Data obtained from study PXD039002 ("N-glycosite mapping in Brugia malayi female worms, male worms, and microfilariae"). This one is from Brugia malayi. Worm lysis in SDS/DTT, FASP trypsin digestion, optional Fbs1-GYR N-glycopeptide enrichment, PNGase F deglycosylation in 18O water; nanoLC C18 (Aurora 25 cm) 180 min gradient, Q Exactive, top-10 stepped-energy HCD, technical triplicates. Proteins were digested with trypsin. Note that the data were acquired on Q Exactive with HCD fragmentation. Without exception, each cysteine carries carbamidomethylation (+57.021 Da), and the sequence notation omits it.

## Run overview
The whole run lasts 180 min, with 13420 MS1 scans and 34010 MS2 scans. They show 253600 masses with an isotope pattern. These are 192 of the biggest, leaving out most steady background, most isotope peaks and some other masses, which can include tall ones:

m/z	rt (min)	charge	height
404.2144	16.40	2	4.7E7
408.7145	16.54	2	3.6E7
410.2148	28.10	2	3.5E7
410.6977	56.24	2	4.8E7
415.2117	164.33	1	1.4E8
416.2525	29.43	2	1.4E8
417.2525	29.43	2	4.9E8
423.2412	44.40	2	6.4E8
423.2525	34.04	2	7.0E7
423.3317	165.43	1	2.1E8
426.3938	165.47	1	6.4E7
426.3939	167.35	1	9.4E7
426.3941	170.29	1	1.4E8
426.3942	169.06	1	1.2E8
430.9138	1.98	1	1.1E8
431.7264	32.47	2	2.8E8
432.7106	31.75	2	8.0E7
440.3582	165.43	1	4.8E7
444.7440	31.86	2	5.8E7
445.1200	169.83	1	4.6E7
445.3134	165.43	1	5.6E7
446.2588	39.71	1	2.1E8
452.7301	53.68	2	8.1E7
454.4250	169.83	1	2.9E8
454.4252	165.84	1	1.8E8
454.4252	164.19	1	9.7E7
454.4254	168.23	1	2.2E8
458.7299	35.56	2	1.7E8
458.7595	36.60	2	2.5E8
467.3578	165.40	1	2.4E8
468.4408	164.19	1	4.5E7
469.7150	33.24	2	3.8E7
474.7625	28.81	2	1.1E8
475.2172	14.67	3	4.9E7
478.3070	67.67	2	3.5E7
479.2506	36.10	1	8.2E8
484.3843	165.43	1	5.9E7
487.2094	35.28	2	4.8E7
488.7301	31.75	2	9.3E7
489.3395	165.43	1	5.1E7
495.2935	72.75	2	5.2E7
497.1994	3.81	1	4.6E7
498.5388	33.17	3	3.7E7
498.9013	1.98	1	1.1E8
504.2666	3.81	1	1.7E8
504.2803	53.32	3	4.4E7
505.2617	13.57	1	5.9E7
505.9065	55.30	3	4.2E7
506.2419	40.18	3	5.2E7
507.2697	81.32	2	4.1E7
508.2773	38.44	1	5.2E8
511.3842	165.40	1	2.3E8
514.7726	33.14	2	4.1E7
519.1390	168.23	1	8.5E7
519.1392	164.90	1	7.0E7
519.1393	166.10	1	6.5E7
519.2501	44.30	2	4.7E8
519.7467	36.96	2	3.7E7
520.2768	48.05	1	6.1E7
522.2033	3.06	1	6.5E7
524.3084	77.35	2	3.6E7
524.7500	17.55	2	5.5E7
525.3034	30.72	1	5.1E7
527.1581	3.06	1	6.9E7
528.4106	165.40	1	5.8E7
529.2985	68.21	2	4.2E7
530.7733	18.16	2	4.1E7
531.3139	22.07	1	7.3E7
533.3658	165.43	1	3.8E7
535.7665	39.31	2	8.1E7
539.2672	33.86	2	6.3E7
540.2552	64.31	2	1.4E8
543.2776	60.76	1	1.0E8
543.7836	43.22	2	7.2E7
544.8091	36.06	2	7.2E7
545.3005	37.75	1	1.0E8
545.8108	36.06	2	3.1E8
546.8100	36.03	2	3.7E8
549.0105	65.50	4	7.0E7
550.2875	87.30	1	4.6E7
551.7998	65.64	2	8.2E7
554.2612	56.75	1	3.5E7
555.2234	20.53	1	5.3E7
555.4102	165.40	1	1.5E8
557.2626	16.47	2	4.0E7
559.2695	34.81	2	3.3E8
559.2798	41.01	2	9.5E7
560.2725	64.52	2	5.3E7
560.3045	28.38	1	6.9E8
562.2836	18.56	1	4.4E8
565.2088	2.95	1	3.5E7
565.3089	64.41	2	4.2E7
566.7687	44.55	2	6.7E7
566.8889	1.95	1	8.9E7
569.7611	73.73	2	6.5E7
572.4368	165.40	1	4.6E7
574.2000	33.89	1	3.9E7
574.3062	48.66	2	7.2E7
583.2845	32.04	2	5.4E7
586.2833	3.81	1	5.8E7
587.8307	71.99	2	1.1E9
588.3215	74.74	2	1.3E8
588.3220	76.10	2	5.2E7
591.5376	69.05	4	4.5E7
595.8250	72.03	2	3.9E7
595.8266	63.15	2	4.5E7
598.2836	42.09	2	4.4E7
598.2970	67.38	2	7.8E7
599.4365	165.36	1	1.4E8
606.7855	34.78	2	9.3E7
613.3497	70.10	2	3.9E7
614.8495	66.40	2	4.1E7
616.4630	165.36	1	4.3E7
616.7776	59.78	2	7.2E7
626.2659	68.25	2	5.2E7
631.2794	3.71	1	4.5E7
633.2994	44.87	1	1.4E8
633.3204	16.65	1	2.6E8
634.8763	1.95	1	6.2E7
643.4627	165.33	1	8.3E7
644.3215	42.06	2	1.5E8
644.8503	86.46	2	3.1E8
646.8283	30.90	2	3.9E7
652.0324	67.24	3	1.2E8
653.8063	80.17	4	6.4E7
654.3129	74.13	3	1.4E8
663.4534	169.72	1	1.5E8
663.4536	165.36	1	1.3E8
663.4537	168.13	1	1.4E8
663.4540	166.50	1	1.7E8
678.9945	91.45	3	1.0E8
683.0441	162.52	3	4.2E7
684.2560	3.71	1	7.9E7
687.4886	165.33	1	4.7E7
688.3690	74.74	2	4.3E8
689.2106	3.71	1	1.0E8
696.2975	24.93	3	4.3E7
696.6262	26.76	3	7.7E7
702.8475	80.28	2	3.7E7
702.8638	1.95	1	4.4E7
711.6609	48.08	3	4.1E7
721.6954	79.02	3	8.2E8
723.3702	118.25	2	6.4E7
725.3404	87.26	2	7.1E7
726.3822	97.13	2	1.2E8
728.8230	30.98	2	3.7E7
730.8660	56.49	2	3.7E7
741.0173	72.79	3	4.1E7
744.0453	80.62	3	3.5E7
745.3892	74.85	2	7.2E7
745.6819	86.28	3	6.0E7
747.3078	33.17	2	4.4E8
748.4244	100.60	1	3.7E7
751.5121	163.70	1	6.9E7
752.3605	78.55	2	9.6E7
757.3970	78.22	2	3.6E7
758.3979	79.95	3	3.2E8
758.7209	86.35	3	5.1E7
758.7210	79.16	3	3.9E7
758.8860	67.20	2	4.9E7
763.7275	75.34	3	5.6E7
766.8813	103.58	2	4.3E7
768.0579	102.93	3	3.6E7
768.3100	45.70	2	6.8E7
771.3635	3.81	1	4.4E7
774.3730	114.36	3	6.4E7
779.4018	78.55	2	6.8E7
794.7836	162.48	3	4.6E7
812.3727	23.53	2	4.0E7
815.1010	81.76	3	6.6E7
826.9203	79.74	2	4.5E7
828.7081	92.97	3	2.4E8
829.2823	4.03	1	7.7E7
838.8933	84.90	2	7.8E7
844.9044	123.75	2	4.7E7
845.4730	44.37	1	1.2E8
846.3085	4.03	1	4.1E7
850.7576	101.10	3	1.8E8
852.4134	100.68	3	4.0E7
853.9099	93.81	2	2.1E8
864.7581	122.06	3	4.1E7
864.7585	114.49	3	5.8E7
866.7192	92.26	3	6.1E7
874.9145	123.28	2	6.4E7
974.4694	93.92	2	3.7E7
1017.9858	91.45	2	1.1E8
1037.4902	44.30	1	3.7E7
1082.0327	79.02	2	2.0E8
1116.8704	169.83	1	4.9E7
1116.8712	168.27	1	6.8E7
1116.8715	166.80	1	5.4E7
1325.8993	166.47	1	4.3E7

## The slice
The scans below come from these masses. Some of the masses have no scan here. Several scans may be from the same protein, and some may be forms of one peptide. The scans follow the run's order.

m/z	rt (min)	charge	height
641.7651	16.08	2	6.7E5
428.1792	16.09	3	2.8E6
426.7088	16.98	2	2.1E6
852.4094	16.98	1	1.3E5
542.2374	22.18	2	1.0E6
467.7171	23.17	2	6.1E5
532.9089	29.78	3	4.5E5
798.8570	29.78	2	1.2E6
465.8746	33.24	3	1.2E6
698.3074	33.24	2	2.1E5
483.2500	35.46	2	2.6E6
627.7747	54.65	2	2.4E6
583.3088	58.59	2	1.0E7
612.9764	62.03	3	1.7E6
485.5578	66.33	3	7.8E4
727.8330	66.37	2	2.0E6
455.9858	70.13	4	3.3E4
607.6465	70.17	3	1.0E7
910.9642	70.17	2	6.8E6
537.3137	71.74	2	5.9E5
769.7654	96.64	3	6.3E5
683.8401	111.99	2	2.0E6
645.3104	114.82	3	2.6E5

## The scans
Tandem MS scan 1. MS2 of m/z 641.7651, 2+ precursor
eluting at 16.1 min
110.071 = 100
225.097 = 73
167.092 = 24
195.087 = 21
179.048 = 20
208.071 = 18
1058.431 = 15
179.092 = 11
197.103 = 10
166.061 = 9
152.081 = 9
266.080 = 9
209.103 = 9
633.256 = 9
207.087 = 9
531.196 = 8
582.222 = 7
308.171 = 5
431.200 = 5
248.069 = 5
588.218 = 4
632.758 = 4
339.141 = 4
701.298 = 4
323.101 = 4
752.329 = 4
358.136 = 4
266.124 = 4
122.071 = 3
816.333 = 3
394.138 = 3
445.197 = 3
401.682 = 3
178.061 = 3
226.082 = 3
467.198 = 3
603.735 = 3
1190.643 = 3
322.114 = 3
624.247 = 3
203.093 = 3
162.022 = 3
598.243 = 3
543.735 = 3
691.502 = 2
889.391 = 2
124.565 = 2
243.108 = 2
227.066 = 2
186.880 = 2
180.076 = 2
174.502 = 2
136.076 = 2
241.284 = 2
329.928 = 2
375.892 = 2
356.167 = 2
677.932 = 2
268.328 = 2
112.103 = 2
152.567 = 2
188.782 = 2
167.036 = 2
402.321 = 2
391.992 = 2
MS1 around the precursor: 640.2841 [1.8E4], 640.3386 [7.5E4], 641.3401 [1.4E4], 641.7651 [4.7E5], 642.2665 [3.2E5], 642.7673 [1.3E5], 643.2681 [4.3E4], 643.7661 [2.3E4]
Interpreted peaks:
ion	m/z
y1 +C	179.048
y2 +S	266.080
y3 +G	323.101
y4 +A	394.138
y5 +H	531.196
y6 +G	588.218
y7 +L	701.298
y8 +D	816.333
y10 +NQ	1058.431
y11 2+ +H	598.243
b2 +SH	225.097
b3 +N	339.141
b4 +Q	467.198
b5 +D	582.222
b7 +LG	752.329
b8 +H	889.391
b8 2+	445.197
y2-H2O	248.069
b2-H2O	207.087
b3-NH3	322.114
b11-H2O 2+	543.735
a2	197.103
prec-H2O 2+	632.758
prec-NH3 2+	633.256
int(GH-CO)	167.092
int(GH)	195.087
int(HA)	209.103
int(NQ)	243.108
int(GHA)	266.124
int(LGH)	308.171
int(NQD)	358.136
imm(H)	110.071
Best candidate: SHNQDLGHAGSC, probability 99%
Source protein: BMA-LET-2 (Bma-let-2, A0A4E9F237)

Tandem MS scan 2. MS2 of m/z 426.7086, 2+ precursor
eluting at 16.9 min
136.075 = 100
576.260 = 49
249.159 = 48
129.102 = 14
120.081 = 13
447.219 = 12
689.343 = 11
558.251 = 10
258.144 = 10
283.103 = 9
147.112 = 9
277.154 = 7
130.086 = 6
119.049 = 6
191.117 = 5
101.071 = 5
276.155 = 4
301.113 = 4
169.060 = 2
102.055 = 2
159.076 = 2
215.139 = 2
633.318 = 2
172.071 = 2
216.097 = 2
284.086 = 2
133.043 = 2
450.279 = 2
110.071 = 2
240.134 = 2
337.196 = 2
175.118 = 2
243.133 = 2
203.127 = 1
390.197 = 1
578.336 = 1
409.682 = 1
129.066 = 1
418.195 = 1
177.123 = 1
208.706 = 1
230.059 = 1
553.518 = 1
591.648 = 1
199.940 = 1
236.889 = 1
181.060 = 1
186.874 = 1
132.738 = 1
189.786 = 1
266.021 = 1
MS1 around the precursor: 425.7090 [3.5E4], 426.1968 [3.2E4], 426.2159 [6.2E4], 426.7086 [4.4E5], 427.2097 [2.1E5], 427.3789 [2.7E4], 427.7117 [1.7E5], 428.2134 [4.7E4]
Interpreted peaks:
ion	m/z
y1 +K	147.112
y2 +E	276.155
y3 +N	390.197
y4 +G	447.219
y5 +E	576.260
y6 +I	689.343
b2 +YI	277.154
y1-H2O	129.102
y1-NH3	130.086
y2-H2O	258.144
y5-H2O	558.251
a2	249.159
prec-NH3 2+	418.195
int(GN)	172.071
int(IE-CO)	215.139
int(IE)	243.133
int(EGN-H2O)	283.103
int(EGN)	301.113
imm(E)	102.055
imm(Y)	136.075
Best candidate: YIEGNEK, probability 85%; YLEGNEK, probability 10%
Source protein: BMA-LET-2 (Bma-let-2, A0A4E9F237)

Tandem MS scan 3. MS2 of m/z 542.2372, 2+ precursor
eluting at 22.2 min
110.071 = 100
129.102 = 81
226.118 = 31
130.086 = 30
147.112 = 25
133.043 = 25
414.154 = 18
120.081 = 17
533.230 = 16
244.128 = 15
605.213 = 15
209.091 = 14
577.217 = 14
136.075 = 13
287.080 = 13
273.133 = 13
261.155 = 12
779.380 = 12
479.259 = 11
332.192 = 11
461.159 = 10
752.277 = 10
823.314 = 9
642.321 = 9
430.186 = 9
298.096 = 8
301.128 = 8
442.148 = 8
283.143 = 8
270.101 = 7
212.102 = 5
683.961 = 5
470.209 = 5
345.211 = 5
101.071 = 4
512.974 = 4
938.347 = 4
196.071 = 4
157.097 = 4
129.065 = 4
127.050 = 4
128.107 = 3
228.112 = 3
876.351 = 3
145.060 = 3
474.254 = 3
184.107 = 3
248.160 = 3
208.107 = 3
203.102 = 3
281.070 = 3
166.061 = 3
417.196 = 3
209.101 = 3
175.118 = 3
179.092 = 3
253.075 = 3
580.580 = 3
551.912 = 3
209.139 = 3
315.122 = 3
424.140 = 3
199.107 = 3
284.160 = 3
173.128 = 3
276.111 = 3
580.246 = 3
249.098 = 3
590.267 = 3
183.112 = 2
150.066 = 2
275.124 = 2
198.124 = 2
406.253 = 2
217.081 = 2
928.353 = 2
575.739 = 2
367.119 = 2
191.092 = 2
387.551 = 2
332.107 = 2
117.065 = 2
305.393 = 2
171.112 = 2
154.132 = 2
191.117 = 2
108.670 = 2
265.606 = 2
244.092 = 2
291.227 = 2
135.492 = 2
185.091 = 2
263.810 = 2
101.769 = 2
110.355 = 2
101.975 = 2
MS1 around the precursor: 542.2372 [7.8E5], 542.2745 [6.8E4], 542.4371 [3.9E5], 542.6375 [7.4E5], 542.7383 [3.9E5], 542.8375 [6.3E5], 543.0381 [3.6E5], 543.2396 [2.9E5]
Interpreted peaks:
ion	m/z
y1 +K	147.112
y2 +N	261.155
y3 +A	332.192
y4 +F	479.259
y5 +Y	642.321
y6 +H	779.380
y7 2+ +C	470.209
b2 +GS	145.060
b4 +CH	442.148
b5 +Y	605.213
b6 +F	752.277
b7 +A	823.314
y1-H2O	129.102
y1-NH3	130.086
y2-NH3	244.128
b2-H2O	127.050
b3-H2O	287.080
b4-H2O	424.140
a2	117.065
a4	414.154
a5	577.217
prec-H2O 2+	533.230
int(CH-CO)	270.101
int(HY-CO)	273.133
int(CH)	298.096
int(HY)	301.128
int(CHY)	461.159
imm(H)	110.071
imm(F)	120.081
imm(C(cam))	133.043
imm(Y)	136.075
Best candidate: GSCHYFANK, probability 99%
Source protein: BMA-LET-2 (Bma-let-2, A0A4E9F237)

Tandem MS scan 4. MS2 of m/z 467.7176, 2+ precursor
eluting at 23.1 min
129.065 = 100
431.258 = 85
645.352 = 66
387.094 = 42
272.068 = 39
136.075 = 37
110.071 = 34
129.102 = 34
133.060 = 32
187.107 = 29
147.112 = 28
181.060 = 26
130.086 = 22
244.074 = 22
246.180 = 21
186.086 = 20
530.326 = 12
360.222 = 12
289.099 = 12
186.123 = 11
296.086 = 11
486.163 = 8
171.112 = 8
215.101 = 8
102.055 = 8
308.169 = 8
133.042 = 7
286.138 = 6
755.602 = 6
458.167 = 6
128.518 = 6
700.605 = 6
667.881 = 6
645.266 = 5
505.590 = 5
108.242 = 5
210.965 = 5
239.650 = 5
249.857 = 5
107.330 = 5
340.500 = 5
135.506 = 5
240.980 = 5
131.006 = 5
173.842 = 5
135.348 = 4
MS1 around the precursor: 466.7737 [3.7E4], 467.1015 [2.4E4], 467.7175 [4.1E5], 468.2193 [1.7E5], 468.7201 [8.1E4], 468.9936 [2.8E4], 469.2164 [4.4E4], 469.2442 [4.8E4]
Interpreted peaks:
ion	m/z
y1 +K	147.112
y2 +V	246.180
y3 +N	360.222
y4 +A	431.258
y5 +V	530.326
y6 +D	645.352
y1-H2O	129.102
y1-NH3	130.086
b2-H2O	272.068
b3-H2O	387.094
b4-H2O	486.163
a1	102.055
int(VA)	171.112
int(AN)	186.086
int(DV-CO)	187.107
int(DV)	215.101
int(DVA)	286.138
imm(C(cam))	133.042
Best candidate: ECDVANVK, probability 99%
Source protein: Bm7008 (Bma-kdp-1, A0A0H5SAN7)

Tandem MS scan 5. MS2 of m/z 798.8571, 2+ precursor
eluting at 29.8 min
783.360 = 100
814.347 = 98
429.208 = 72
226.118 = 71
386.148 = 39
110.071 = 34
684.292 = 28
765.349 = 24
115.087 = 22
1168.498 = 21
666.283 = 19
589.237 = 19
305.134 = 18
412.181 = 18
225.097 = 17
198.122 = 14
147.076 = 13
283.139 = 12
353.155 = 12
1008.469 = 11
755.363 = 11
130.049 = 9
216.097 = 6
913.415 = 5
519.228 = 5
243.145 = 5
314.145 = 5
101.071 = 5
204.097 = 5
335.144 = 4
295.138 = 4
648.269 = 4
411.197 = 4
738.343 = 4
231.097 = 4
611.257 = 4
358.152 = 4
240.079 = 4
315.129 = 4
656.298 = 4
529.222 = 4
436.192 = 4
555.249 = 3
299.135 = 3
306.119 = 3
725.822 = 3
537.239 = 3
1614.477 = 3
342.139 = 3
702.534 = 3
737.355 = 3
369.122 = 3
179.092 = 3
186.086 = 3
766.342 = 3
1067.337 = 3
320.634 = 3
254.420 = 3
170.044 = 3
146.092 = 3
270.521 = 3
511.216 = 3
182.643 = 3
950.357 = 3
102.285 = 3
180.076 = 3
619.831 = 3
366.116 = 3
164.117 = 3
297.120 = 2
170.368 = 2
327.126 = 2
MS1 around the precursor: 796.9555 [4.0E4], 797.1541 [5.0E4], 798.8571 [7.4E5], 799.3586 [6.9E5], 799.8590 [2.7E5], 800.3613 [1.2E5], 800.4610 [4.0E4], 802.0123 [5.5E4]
Interpreted peaks:
ion	m/z
y1 +Q	147.076
y2 +G	204.097
y4 +PQ	429.208
y5 +C	589.237
y7 +PQ	814.347
y8 +V	913.415
b2 +HS	225.097
b3 +Q	353.155
b5 +TT	555.249
b6 +E	684.292
b7 +V	783.360
b9 +PQ	1008.469
b10 +C	1168.498
b13 2+ +PQG	725.822
y1-NH3	130.049
y2-H2O	186.086
y3-H2O	314.145
y3-NH3	315.129
y4-H2O	411.197
y4-NH3	412.181
b3-H2O	335.144
b4-H2O	436.192
b5-H2O	537.239
b6-H2O	666.283
b7-H2O	765.349
a6	656.298
a7	755.363
int(PQ-CO)	198.122
int(SQ)	216.097
int(PQ)	226.118
int(TE)	231.097
int(PQG)	283.139
int(PQC)	386.148
int(PQCPQ)	611.257
imm(Q)	101.071
imm(H)	110.071
Best candidate: HSQTTEVPQCPQGQ, probability 99%
Source protein: BMA-LET-2 (Bma-let-2, A0A4E9F237)

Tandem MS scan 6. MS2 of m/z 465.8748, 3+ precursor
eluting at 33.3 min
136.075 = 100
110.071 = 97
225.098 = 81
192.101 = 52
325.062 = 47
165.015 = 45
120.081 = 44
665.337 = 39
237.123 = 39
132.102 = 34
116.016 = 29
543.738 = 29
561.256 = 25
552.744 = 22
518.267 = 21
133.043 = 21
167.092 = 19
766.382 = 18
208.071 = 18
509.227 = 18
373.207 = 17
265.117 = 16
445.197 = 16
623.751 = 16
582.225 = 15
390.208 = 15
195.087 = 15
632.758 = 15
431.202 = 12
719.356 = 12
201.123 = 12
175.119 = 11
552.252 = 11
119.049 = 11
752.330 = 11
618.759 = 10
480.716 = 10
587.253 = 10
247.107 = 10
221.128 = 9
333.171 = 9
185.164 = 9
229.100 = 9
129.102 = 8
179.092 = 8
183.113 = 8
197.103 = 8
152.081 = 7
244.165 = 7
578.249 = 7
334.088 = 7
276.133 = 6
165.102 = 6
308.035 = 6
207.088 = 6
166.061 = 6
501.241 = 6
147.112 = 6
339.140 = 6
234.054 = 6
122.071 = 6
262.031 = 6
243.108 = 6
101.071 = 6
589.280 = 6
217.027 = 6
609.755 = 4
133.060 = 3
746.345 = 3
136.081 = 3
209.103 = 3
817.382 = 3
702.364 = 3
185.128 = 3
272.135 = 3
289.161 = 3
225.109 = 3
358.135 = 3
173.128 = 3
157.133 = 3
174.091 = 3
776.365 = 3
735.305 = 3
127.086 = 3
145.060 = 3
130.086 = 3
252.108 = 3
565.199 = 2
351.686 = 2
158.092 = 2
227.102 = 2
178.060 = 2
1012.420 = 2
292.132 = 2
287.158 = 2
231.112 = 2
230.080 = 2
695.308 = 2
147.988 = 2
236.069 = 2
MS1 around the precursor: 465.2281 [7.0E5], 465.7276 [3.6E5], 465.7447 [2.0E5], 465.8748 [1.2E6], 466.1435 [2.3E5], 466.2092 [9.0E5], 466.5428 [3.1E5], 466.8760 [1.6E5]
Compared with scan 1, the neutral mass is about 113.09 Da heavier. The peaks in common include scan 1's b2, b3, b5, b7 and b8 2+. Shifted by that mass: scan 1's y1 to 292.132 (y2 here).
Interpreted peaks:
ion	m/z
y1 +L	132.102
y2 +C	292.132
b2 +SH	225.098
b3 +N	339.140
b5 +QD	582.225
b6 +L	695.308
b7 +G	752.330
b8 2+ +H	445.197
b9 2+ +A	480.716
b10 2+ +G	509.227
b11 2+ +S	552.744
b12 2+ +C	632.758
b2-H2O	207.088
b5-NH3	565.199
b7-NH3	735.305
b11-H2O 2+	543.738
b12-H2O 2+	623.751
a2	197.103
int(NQD)	358.135
imm(Q)	101.071
imm(H)	110.071
imm(C(cam))	133.043
Best candidate: SHNQDLGHAGSCL, probability 99%
Source protein: BMA-LET-2 (Bma-let-2, A0A4E9F237)

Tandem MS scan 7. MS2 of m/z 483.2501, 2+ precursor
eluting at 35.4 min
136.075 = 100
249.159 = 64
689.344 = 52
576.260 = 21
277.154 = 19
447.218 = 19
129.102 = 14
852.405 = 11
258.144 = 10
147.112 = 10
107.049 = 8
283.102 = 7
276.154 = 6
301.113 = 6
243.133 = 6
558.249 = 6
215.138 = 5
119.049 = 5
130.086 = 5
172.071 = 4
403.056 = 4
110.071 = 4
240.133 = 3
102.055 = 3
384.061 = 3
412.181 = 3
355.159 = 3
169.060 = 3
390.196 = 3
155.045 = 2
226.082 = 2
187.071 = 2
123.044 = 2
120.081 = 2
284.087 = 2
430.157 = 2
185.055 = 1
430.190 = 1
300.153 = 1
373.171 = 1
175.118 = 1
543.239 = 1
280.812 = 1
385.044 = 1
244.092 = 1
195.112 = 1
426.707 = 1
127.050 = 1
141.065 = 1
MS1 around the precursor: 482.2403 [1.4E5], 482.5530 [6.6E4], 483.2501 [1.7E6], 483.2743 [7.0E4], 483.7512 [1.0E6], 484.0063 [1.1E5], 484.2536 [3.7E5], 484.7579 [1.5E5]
Relative to scan 2, the neutral mass is about 113.08 Da heavier. Recurring here: that scan's y1, y2, y3, y4, y5 and y6.
Interpreted peaks:
ion	m/z
y1 +K	147.112
y2 +E	276.154
y3 +N	390.196
y4 +G	447.218
y5 +E	576.260
y6 +I	689.344
y7 +Y	852.405
y7 2+	426.707
b2 +LY	277.154
y1-H2O	129.102
y1-NH3	130.086
y2-H2O	258.144
y3-NH3	373.171
y4-NH3	430.190
y5-H2O	558.249
a2	249.159
int(EG-H2O)	169.060
int(GN)	172.071
int(EG)	187.071
int(IE-CO)	215.138
int(NE-H2O)	226.082
int(IE)	243.133
int(NE)	244.092
int(EGN-H2O)	283.102
int(IEG)	300.153
int(EGN)	301.113
int(EGNE)	430.157
imm(E)	102.055
imm(Y)	136.075
Best candidate: LYIEGNEK, probability 85%; LYLEGNEK, probability 10%
Source protein: BMA-LET-2 (Bma-let-2, A0A4E9F237)

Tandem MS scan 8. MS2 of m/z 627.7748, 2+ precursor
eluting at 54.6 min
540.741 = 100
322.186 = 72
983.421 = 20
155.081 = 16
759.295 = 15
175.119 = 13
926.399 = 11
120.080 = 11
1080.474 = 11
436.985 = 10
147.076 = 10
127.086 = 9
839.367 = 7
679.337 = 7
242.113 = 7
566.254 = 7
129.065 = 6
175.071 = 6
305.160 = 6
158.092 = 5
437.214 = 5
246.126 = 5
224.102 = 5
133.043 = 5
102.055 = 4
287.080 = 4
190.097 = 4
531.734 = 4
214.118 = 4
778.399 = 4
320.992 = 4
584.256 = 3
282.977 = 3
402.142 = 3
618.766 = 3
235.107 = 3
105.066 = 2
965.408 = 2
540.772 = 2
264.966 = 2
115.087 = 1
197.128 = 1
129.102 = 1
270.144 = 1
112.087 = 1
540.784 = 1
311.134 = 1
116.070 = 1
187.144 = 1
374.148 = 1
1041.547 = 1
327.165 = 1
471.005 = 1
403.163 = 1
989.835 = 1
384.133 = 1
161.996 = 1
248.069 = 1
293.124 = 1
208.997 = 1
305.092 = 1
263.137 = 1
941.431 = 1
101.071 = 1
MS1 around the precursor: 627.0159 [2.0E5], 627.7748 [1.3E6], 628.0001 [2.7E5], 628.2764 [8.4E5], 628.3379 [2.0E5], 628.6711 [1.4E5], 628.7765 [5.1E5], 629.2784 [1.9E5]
Interpreted peaks:
ion	m/z
y1 +R	175.119
y2 +F	322.186
y3 +D	437.214
y4 +E	566.254
y5 +L	679.337
y6 +C	839.367
y7 +S	926.399
y8 +G	983.421
y9 +P	1080.474
y9 2+	540.741
y10 2+ +S	584.256
b2 +SS	175.071
y1-NH3	158.092
y2-NH3	305.160
y8-H2O	965.408
y9-H2O 2+	531.734
b4-H2O	311.134
a2	147.076
prec-H2O 2+	618.766
int(PG-CO)	127.086
int(PG)	155.081
int(SPG-H2O)	224.102
int(SPG)	242.113
int(SC)	248.069
int(GSC-H2O)	287.080
int(GSC)	305.092
int(PGSC)	402.142
int(CLE)	403.163
imm(E)	102.055
imm(R-NH3)	112.087
imm(F)	120.080
imm(C(cam))	133.043
Best candidate: SSPGSCLEDFR, probability 99%
Source protein: BMA-LET-2 (Bma-let-2, A0A4E9F237)

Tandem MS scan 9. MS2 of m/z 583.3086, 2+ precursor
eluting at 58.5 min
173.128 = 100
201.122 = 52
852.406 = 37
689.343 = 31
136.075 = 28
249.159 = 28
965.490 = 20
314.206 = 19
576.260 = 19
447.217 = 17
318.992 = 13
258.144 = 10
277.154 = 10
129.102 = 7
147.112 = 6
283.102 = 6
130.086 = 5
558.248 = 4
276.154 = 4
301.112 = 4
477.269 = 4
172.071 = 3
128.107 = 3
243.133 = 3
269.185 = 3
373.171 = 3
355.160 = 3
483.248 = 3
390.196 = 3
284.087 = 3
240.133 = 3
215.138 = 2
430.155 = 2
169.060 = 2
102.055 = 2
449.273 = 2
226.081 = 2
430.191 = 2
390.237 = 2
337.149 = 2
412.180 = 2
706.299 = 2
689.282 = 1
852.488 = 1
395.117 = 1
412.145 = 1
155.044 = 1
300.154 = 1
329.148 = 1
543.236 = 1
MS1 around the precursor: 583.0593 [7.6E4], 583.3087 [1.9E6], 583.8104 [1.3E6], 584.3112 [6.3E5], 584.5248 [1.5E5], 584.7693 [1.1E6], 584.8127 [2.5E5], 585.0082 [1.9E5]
Relative to scan 7, this peptide measures about 200.12 Da heavier. The peaks in common include that scan's y1, y2, y3, y4, y5, y6 and y7. Shifted by that mass: scan 7's b2 to 477.269 (b4 here).
Interpreted peaks:
ion	m/z
y1 +K	147.112
y2 +E	276.154
y3 +N	390.196
y4 +G	447.217
y5 +E	576.260
y6 +I	689.343
y7 +Y	852.406
y8 +L	965.490
y8 2+	483.248
b2 +SL	201.122
b3 +L	314.206
b4 +Y	477.269
y1-H2O	129.102
y1-NH3	130.086
y2-H2O	258.144
y3-NH3	373.171
y4-NH3	430.191
y5-H2O	558.248
a2	173.128
a4	449.273
int(GN)	172.071
int(IE-CO)	215.138
int(IE)	243.133
int(LY-CO)	249.159
int(LY)	277.154
int(EGN-H2O)	283.102
int(IEG)	300.154
int(EGN)	301.112
int(LLY)	390.237
int(EGNE)	430.155
imm(E)	102.055
imm(Y)	136.075
Best candidate: SLLYIEGNEK, probability 99%
Source protein: BMA-LET-2 (Bma-let-2, A0A4E9F237)

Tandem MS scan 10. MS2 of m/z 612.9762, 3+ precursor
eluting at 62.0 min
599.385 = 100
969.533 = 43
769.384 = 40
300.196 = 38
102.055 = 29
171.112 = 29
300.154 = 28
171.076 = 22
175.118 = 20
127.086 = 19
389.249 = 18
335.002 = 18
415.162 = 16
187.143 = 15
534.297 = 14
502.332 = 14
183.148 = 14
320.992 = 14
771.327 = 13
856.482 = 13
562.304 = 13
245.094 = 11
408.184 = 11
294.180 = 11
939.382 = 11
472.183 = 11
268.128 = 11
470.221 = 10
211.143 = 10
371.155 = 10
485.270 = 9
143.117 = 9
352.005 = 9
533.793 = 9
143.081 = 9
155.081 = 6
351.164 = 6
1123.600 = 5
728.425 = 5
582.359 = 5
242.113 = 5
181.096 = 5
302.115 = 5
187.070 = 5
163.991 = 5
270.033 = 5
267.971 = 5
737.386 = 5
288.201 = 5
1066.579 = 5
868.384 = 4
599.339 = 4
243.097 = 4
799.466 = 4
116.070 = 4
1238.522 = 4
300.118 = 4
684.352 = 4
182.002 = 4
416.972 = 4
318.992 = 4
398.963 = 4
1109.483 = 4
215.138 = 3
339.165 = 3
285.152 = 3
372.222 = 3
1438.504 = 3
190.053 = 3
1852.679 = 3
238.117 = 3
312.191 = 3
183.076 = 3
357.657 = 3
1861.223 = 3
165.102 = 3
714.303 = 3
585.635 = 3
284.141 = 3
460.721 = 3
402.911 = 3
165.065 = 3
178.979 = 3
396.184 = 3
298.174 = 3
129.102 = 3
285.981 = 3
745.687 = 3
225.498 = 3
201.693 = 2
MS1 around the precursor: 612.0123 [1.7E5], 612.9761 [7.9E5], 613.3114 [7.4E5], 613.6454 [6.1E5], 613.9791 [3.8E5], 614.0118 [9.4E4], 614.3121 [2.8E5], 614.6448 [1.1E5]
Interpreted peaks:
ion	m/z
y1 +R	175.118
y2 +L	288.201
y3 +T	389.249
y4 +L	502.332
y5 +P	599.385
y5 2+	300.196
y6 +E	728.425
y7 +A	799.466
y8 +G	856.482
y9 +P(ox)	969.533
y9 2+	485.270
y10 +P	1066.579
y10 2+	533.793
y11 +G	1123.600
y11 2+	562.304
y13 2+ +PM(ox)	684.352
y15 2+ +P(ox)G	769.384
b2 +IG	171.112
b3 +E	300.154
b5 +P(ox)G	470.221
b7 +PM(ox)	714.303
b8 +G	771.327
b9 +P	868.384
b12 +P(ox)GA	1109.483
b13 +E	1238.522
y3-NH3	372.222
y5-NH3	582.359
y15-CH4SO 2+	737.386
a2	143.117
int(GP-CO)	127.086
int(P(ox)G-CO)	143.081
int(GP)	155.081
int(P(ox)G)	171.076
int(PL-CO)	183.148
int(GE)	187.070
int(LT-CO)	187.143
int(PL)	211.143
int(LT)	215.138
int(P(ox)GA)	242.113
int(EP(ox))	243.097
int(PM(ox))	245.094
int(P(ox)GP)	268.128
int(PLT-H2O)	294.180
int(GEP(ox))	300.118
int(GPM(ox))	302.115
int(PLT)	312.191
int(PP(ox)GA)	339.165
int(P(ox)GAE)	371.155
int(P(ox)GPM(ox))	415.162
int(P(ox)GPM(ox)G)	472.183
imm(E)	102.055
Best candidate: IGEP(ox)GPM(ox)GPP(ox)GAEPLTLR, probability 55%; IGEP(ox)GP(ox)MGPP(ox)GAEPLTLR, probability 15%
Source protein: BMA-LET-2 (Bma-let-2, A0A4E9F237), if the peptide is right

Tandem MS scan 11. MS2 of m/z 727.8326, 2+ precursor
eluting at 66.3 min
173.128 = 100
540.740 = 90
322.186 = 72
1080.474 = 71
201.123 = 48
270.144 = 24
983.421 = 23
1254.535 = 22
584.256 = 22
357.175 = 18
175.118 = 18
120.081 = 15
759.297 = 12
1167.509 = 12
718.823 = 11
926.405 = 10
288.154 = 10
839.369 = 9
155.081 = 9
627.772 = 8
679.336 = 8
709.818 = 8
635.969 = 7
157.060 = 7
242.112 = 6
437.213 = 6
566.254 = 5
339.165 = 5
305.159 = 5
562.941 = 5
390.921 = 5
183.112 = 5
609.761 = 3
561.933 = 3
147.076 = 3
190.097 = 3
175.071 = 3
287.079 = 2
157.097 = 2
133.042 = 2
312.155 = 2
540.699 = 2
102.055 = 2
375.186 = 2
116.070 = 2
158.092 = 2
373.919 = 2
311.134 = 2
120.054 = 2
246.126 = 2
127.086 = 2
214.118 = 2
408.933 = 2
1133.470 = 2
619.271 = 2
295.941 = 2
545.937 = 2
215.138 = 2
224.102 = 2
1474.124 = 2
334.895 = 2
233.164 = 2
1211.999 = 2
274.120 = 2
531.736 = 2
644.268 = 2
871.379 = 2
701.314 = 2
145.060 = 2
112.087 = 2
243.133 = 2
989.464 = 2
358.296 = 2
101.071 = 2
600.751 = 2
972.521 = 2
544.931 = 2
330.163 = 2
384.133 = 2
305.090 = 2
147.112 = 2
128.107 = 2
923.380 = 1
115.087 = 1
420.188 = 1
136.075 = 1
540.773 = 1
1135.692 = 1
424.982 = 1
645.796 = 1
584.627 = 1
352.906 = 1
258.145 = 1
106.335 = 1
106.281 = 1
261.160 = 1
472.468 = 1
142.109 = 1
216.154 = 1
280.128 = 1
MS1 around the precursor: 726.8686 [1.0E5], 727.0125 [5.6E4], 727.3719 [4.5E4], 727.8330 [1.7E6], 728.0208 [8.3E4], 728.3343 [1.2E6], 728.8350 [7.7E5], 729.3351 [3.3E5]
Compared with scan 8, this peptide measures about 200.12 Da heavier. The peaks in common include scan 8's y4, y5, y6, y7, y8, y9, y9 2+ and y10 2+. Shifted by that mass: that scan's b2 to 375.186 (b4 here).
Interpreted peaks:
ion	m/z
y1 +R	175.118
y2 +F	322.186
y3 +D	437.213
y4 +E	566.254
y5 +L	679.336
y6 +C	839.369
y6 2+	420.188
y7 +S	926.405
y8 +G	983.421
y9 +P	1080.474
y9 2+	540.740
y10 +S	1167.509
y10 2+	584.256
y11 +S	1254.535
y11 2+	627.772
b2 +SL	201.123
b3 +S	288.154
b4 +S	375.186
b11	1133.470
y1-NH3	158.092
y2-NH3	305.159
y9-H2O 2+	531.736
b2-H2O	183.112
b3-H2O	270.144
b4-H2O	357.175
a2	173.128
prec-H2O 2+	718.823
int(PG-CO)	127.086
int(GS)	145.060
int(SS-CO)	147.076
int(PG)	155.081
int(SS-H2O)	157.060
int(SS)	175.071
int(LE-CO)	215.138
int(SPG-H2O)	224.102
int(SPG)	242.112
int(LE)	243.133
int(CL-CO)	246.126
int(CL)	274.120
int(GSC-H2O)	287.079
int(GSC)	305.090
int(PGSCLE)	644.268
imm(E)	102.055
imm(R-NH3)	112.087
imm(F)	120.081
imm(C(cam))	133.042
Best candidate: SLSSPGSCLEDFR, probability 99%
Source protein: BMA-LET-2 (Bma-let-2, A0A4E9F237)

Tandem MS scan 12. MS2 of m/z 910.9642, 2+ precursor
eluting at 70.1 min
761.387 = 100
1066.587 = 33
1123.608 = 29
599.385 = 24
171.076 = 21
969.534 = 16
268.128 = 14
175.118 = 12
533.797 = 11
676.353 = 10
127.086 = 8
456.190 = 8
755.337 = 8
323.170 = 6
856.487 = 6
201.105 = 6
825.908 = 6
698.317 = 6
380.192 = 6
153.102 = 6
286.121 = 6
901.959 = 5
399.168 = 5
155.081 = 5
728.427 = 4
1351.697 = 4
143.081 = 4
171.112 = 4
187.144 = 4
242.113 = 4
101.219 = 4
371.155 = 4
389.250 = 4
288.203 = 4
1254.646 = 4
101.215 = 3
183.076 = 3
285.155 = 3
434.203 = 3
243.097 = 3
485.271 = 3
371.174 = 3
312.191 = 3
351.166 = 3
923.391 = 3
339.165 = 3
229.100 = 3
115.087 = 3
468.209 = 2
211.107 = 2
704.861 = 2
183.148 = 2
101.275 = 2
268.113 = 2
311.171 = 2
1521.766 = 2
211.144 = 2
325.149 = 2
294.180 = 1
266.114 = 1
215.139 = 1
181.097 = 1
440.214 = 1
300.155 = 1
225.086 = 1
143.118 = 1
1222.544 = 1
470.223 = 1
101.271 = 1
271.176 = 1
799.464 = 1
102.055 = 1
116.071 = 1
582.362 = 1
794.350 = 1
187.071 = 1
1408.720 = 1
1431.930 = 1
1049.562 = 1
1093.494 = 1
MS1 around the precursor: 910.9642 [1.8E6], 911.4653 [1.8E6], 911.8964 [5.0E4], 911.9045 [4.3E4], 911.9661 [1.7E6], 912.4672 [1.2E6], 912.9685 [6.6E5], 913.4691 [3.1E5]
Interpreted peaks:
ion	m/z
y1 +R	175.118
y2 +L	288.203
y3 +T	389.250
y5 +PL	599.385
y6 +E	728.427
y7 +A	799.464
y8 +G	856.487
y9 +P(ox)	969.534
y9 2+	485.271
y10 +P	1066.587
y10 2+	533.797
y11 +G	1123.608
y12 +M	1254.646
y13 +P	1351.697
y13 2+	676.353
y14 +G	1408.720
y14 2+	704.861
y15 +P(ox)	1521.766
y15 2+	761.387
y16 2+ +E	825.908
b2 +IG	171.112
b3 +E	300.155
b5 +P(ox)G	470.223
b7 +PM	698.317
b8 +G	755.337
b12	1093.494
b13 +E	1222.544
y2-NH3	271.176
y5-NH3	582.362
y10-NH3	1049.562
b2-H2O	153.102
a2	143.118
prec-H2O 2+	901.959
int(GP-CO)	127.086
int(P(ox)G-CO)	143.081
int(GP)	155.081
int(P(ox)G)	171.076
int(PL-CO)	183.148
int(GE)	187.071
int(LT-CO)	187.144
int(PM-CO)	201.105
int(PP(ox))	211.107
int(PL)	211.144
int(LT)	215.139
int(EP(ox)-H2O)	225.086
int(PM)	229.100
int(P(ox)GA)	242.113
int(EP(ox))	243.097
int(P(ox)GP)	268.128
int(GPM)	286.121
int(PLT-H2O)	294.180
int(PLT)	312.191
int(GPP(ox)G)	325.149
int(PP(ox)GA)	339.165
int(P(ox)GAE)	371.155
int(P(ox)GPM)	399.168
int(P(ox)GPMG)	456.190
int(PP(ox)GAE)	468.209
imm(E)	102.055
Best candidate: IGEP(ox)GPMGPP(ox)GAEPLTLR, probability 90%
Source protein: BMA-LET-2 (Bma-let-2, A0A4E9F237)

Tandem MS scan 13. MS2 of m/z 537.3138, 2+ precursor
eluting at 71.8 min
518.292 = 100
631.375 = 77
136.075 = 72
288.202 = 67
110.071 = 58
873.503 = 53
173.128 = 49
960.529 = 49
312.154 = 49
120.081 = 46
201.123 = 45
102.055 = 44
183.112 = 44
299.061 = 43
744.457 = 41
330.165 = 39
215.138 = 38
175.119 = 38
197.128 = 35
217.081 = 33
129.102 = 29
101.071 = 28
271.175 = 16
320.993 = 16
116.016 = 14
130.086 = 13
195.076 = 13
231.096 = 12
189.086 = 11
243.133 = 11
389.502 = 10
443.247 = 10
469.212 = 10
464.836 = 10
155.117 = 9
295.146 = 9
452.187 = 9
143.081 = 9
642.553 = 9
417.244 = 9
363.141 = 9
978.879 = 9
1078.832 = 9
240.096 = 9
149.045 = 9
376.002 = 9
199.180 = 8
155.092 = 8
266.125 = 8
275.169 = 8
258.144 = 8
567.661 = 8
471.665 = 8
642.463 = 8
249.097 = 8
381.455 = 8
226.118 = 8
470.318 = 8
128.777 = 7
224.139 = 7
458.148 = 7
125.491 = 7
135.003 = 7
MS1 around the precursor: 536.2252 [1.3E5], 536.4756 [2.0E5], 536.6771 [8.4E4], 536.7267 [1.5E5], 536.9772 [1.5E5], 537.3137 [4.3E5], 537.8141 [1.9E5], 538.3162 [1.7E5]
Interpreted peaks:
ion	m/z
y1 +R	175.119
y2 +L	288.202
y3 +E	417.244
y4 +T	518.292
y5 +I	631.375
y6 +L	744.457
y7 +E	873.503
y8 +S	960.529
b2 +LS	201.123
b3 +E	330.165
b4 +L	443.247
y2-NH3	271.175
b2-H2O	183.112
b3-H2O	312.154
a2	173.128
int(SE-CO)	189.086
int(IT-H2O)	197.128
int(IT)	215.138
int(SE)	217.081
int(TE)	231.096
int(EL)	243.133
imm(E)	102.055
Best candidate: LSELITELR, probability 99%
Source protein: Bm3597 (Bm3597, A0A1S0T0F1)

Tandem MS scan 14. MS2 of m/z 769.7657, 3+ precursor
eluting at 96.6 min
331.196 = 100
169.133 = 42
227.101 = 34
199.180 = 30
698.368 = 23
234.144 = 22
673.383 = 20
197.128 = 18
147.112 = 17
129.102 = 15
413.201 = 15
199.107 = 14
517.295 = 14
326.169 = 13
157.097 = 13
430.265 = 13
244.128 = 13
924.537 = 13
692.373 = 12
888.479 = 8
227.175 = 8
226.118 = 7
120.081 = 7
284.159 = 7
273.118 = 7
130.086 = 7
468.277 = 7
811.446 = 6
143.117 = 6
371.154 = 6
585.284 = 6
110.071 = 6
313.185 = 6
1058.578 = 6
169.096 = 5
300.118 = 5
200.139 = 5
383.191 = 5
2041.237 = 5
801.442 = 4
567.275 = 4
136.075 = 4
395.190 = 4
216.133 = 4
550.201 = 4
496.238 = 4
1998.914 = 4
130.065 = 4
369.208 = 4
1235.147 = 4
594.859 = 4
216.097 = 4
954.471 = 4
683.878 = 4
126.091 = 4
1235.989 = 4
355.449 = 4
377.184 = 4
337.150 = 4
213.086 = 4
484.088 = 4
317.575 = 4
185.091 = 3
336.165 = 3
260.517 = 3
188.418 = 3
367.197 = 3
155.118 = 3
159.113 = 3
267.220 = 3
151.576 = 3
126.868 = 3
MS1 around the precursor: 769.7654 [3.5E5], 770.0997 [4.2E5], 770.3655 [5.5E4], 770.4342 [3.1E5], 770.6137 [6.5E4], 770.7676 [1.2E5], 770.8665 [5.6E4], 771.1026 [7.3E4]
Interpreted peaks:
ion	m/z
y1 +K	147.112
y2 +S	234.144
y3 +P	331.196
y4 +V	430.265
y5 +S	517.295
y7 +GV	673.383
y8 +Q	801.442
y9 +S	888.479
y11 +GL	1058.578
y14 2+ +PEV	692.373
b2 +LL	227.175
b8	811.446
b9 +L	924.537
y1-H2O	129.102
y1-NH3	130.086
y2-H2O	216.133
y3-H2O	313.185
y3-H2O 2+	157.097
a2	199.180
int(PV-CO)	169.133
int(PS)	185.091
int(PV)	197.128
int(PE-CO)	199.107
int(SQ)	216.097
int(GVS-H2O)	226.118
int(PE)	227.101
int(GVS)	244.128
int(SQG)	273.118
int(PVS)	284.159
int(PEV)	326.169
int(PEVG)	383.191
int(PVSE)	413.201
int(PVSETA)	585.284
Best candidate: LLPVSETALPEVGLSQGVSVPSK, probability 99%
Source protein: Bm7008 (Bma-kdp-1, A0A0H5SAN7)

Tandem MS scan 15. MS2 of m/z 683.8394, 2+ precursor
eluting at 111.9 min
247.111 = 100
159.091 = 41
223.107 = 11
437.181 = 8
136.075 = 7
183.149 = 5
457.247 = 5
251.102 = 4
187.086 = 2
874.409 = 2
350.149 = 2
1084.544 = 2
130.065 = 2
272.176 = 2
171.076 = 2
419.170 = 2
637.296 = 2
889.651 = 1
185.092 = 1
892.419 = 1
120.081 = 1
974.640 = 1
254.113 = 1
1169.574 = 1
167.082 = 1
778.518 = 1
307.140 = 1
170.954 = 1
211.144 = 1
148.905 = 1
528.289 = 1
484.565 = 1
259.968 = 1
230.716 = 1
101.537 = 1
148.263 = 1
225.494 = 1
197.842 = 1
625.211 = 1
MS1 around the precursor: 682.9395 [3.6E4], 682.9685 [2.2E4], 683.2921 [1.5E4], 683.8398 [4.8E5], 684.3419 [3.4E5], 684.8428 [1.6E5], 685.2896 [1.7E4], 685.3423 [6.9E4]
Interpreted peaks:
ion	m/z
y2 +PM	247.111
y4 +PI	457.247
y5 +A	528.289
b2 +SY	251.102
b3 +W	437.181
b5 +LS	637.296
b3-H2O	419.170
b8-H2O	892.419
a2	223.107
int(PI-CO)	183.149
int(PI)	211.144
int(YW)	350.149
imm(Y)	136.075
imm(W)	159.091
Best candidate: SYWLSTTAPIPM, probability 99%
Source protein: BMA-LET-2 (Bma-let-2, A0A4E9F237)

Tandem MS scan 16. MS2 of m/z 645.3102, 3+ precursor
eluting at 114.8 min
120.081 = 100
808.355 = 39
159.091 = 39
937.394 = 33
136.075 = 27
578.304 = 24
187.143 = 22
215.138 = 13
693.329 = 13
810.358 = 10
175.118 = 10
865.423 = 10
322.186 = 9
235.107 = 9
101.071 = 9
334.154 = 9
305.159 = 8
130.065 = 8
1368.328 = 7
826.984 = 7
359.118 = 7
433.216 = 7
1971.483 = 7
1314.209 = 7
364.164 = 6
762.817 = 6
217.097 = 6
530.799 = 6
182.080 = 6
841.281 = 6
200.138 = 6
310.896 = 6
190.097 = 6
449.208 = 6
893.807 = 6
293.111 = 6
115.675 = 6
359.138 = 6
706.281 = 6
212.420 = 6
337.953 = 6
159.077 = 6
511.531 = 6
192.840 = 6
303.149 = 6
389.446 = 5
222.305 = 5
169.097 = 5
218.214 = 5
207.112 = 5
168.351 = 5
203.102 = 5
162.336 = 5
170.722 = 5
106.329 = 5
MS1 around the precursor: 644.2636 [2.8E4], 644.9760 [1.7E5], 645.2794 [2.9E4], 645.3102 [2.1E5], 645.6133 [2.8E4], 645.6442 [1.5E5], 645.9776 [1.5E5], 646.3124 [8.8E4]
Interpreted peaks:
ion	m/z
y1 +R	175.118
y2 +F	322.186
y4 +QQ	578.304
y5 +D	693.329
y6 +D	808.355
y7 +E	937.394
b2 +FS	235.107
y2-NH3	305.159
y3-NH3	433.216
b2-H2O	217.097
b3-H2O	364.164
b7-H2O	865.423
a2	207.112
int(LT-CO)	187.143
int(TT)	203.102
int(LT)	215.138
int(FW)	334.154
int(DDQ)	359.118
imm(Q)	101.071
imm(F)	120.081
imm(W)	159.091
Best candidate: FSFWLTTIEDDQQFR at M+1, probability 99%
Source protein: BMA-LET-2 (Bma-let-2, A0A4E9F237)

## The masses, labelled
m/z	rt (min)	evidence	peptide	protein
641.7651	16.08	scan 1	SHNQDLGHAGSC	Bma-let-2
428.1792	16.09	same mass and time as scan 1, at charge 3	SHNQDLGHAGSC	Bma-let-2
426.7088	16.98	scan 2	YIEGNEK	Bma-let-2
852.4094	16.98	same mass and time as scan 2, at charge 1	YIEGNEK	Bma-let-2
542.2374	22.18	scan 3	GSCHYFANK	Bma-let-2
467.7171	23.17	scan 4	ECDVANVK	Bma-kdp-1
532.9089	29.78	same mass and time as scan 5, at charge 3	HSQTTEVPQCPQGQ	Bma-let-2
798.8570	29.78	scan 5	HSQTTEVPQCPQGQ	Bma-let-2
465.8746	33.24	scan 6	SHNQDLGHAGSCL	Bma-let-2
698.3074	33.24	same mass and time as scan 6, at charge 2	SHNQDLGHAGSCL	Bma-let-2
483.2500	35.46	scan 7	LYIEGNEK	Bma-let-2
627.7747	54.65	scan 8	SSPGSCLEDFR	Bma-let-2
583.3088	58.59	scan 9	SLLYIEGNEK	Bma-let-2
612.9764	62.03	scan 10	IGEP(ox)GPM(ox)GPP(ox)GAEPLTLR (uncertain)	Bma-let-2, if the peptide is right
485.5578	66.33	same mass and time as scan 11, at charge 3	SLSSPGSCLEDFR	Bma-let-2
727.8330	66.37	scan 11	SLSSPGSCLEDFR	Bma-let-2
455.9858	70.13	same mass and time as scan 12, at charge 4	IGEP(ox)GPMGPP(ox)GAEPLTLR	Bma-let-2
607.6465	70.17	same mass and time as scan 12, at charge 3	IGEP(ox)GPMGPP(ox)GAEPLTLR	Bma-let-2
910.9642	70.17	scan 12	IGEP(ox)GPMGPP(ox)GAEPLTLR	Bma-let-2
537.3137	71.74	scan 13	LSELITELR	Bm3597 (A0A1S0T0F1)
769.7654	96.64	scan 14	LLPVSETALPEVGLSQGVSVPSK	Bma-kdp-1
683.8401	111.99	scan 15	SYWLSTTAPIPM	Bma-let-2
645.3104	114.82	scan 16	FSFWLTTIEDDQQFR at M+1	Bma-let-2

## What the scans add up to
- Scans 1, 2, 3, 5, 6, 7, 8, 9, 11, 12, 15 and 16: 12 peptides of BMA-LET-2 (Bma-let-2, A0A4E9F237). These scans cover residues 1425-1442, 1539-1552, 1560-1582, 1608-1619, 1683-1695 and 1707-1730 of its 1765 residues. Scan 10 may belong here too.
- Scans 4 and 14: 2 peptides of Bm7008 (Bma-kdp-1, A0A0H5SAN7). These scans cover residues 13-35 and 39-46 of its 205 residues.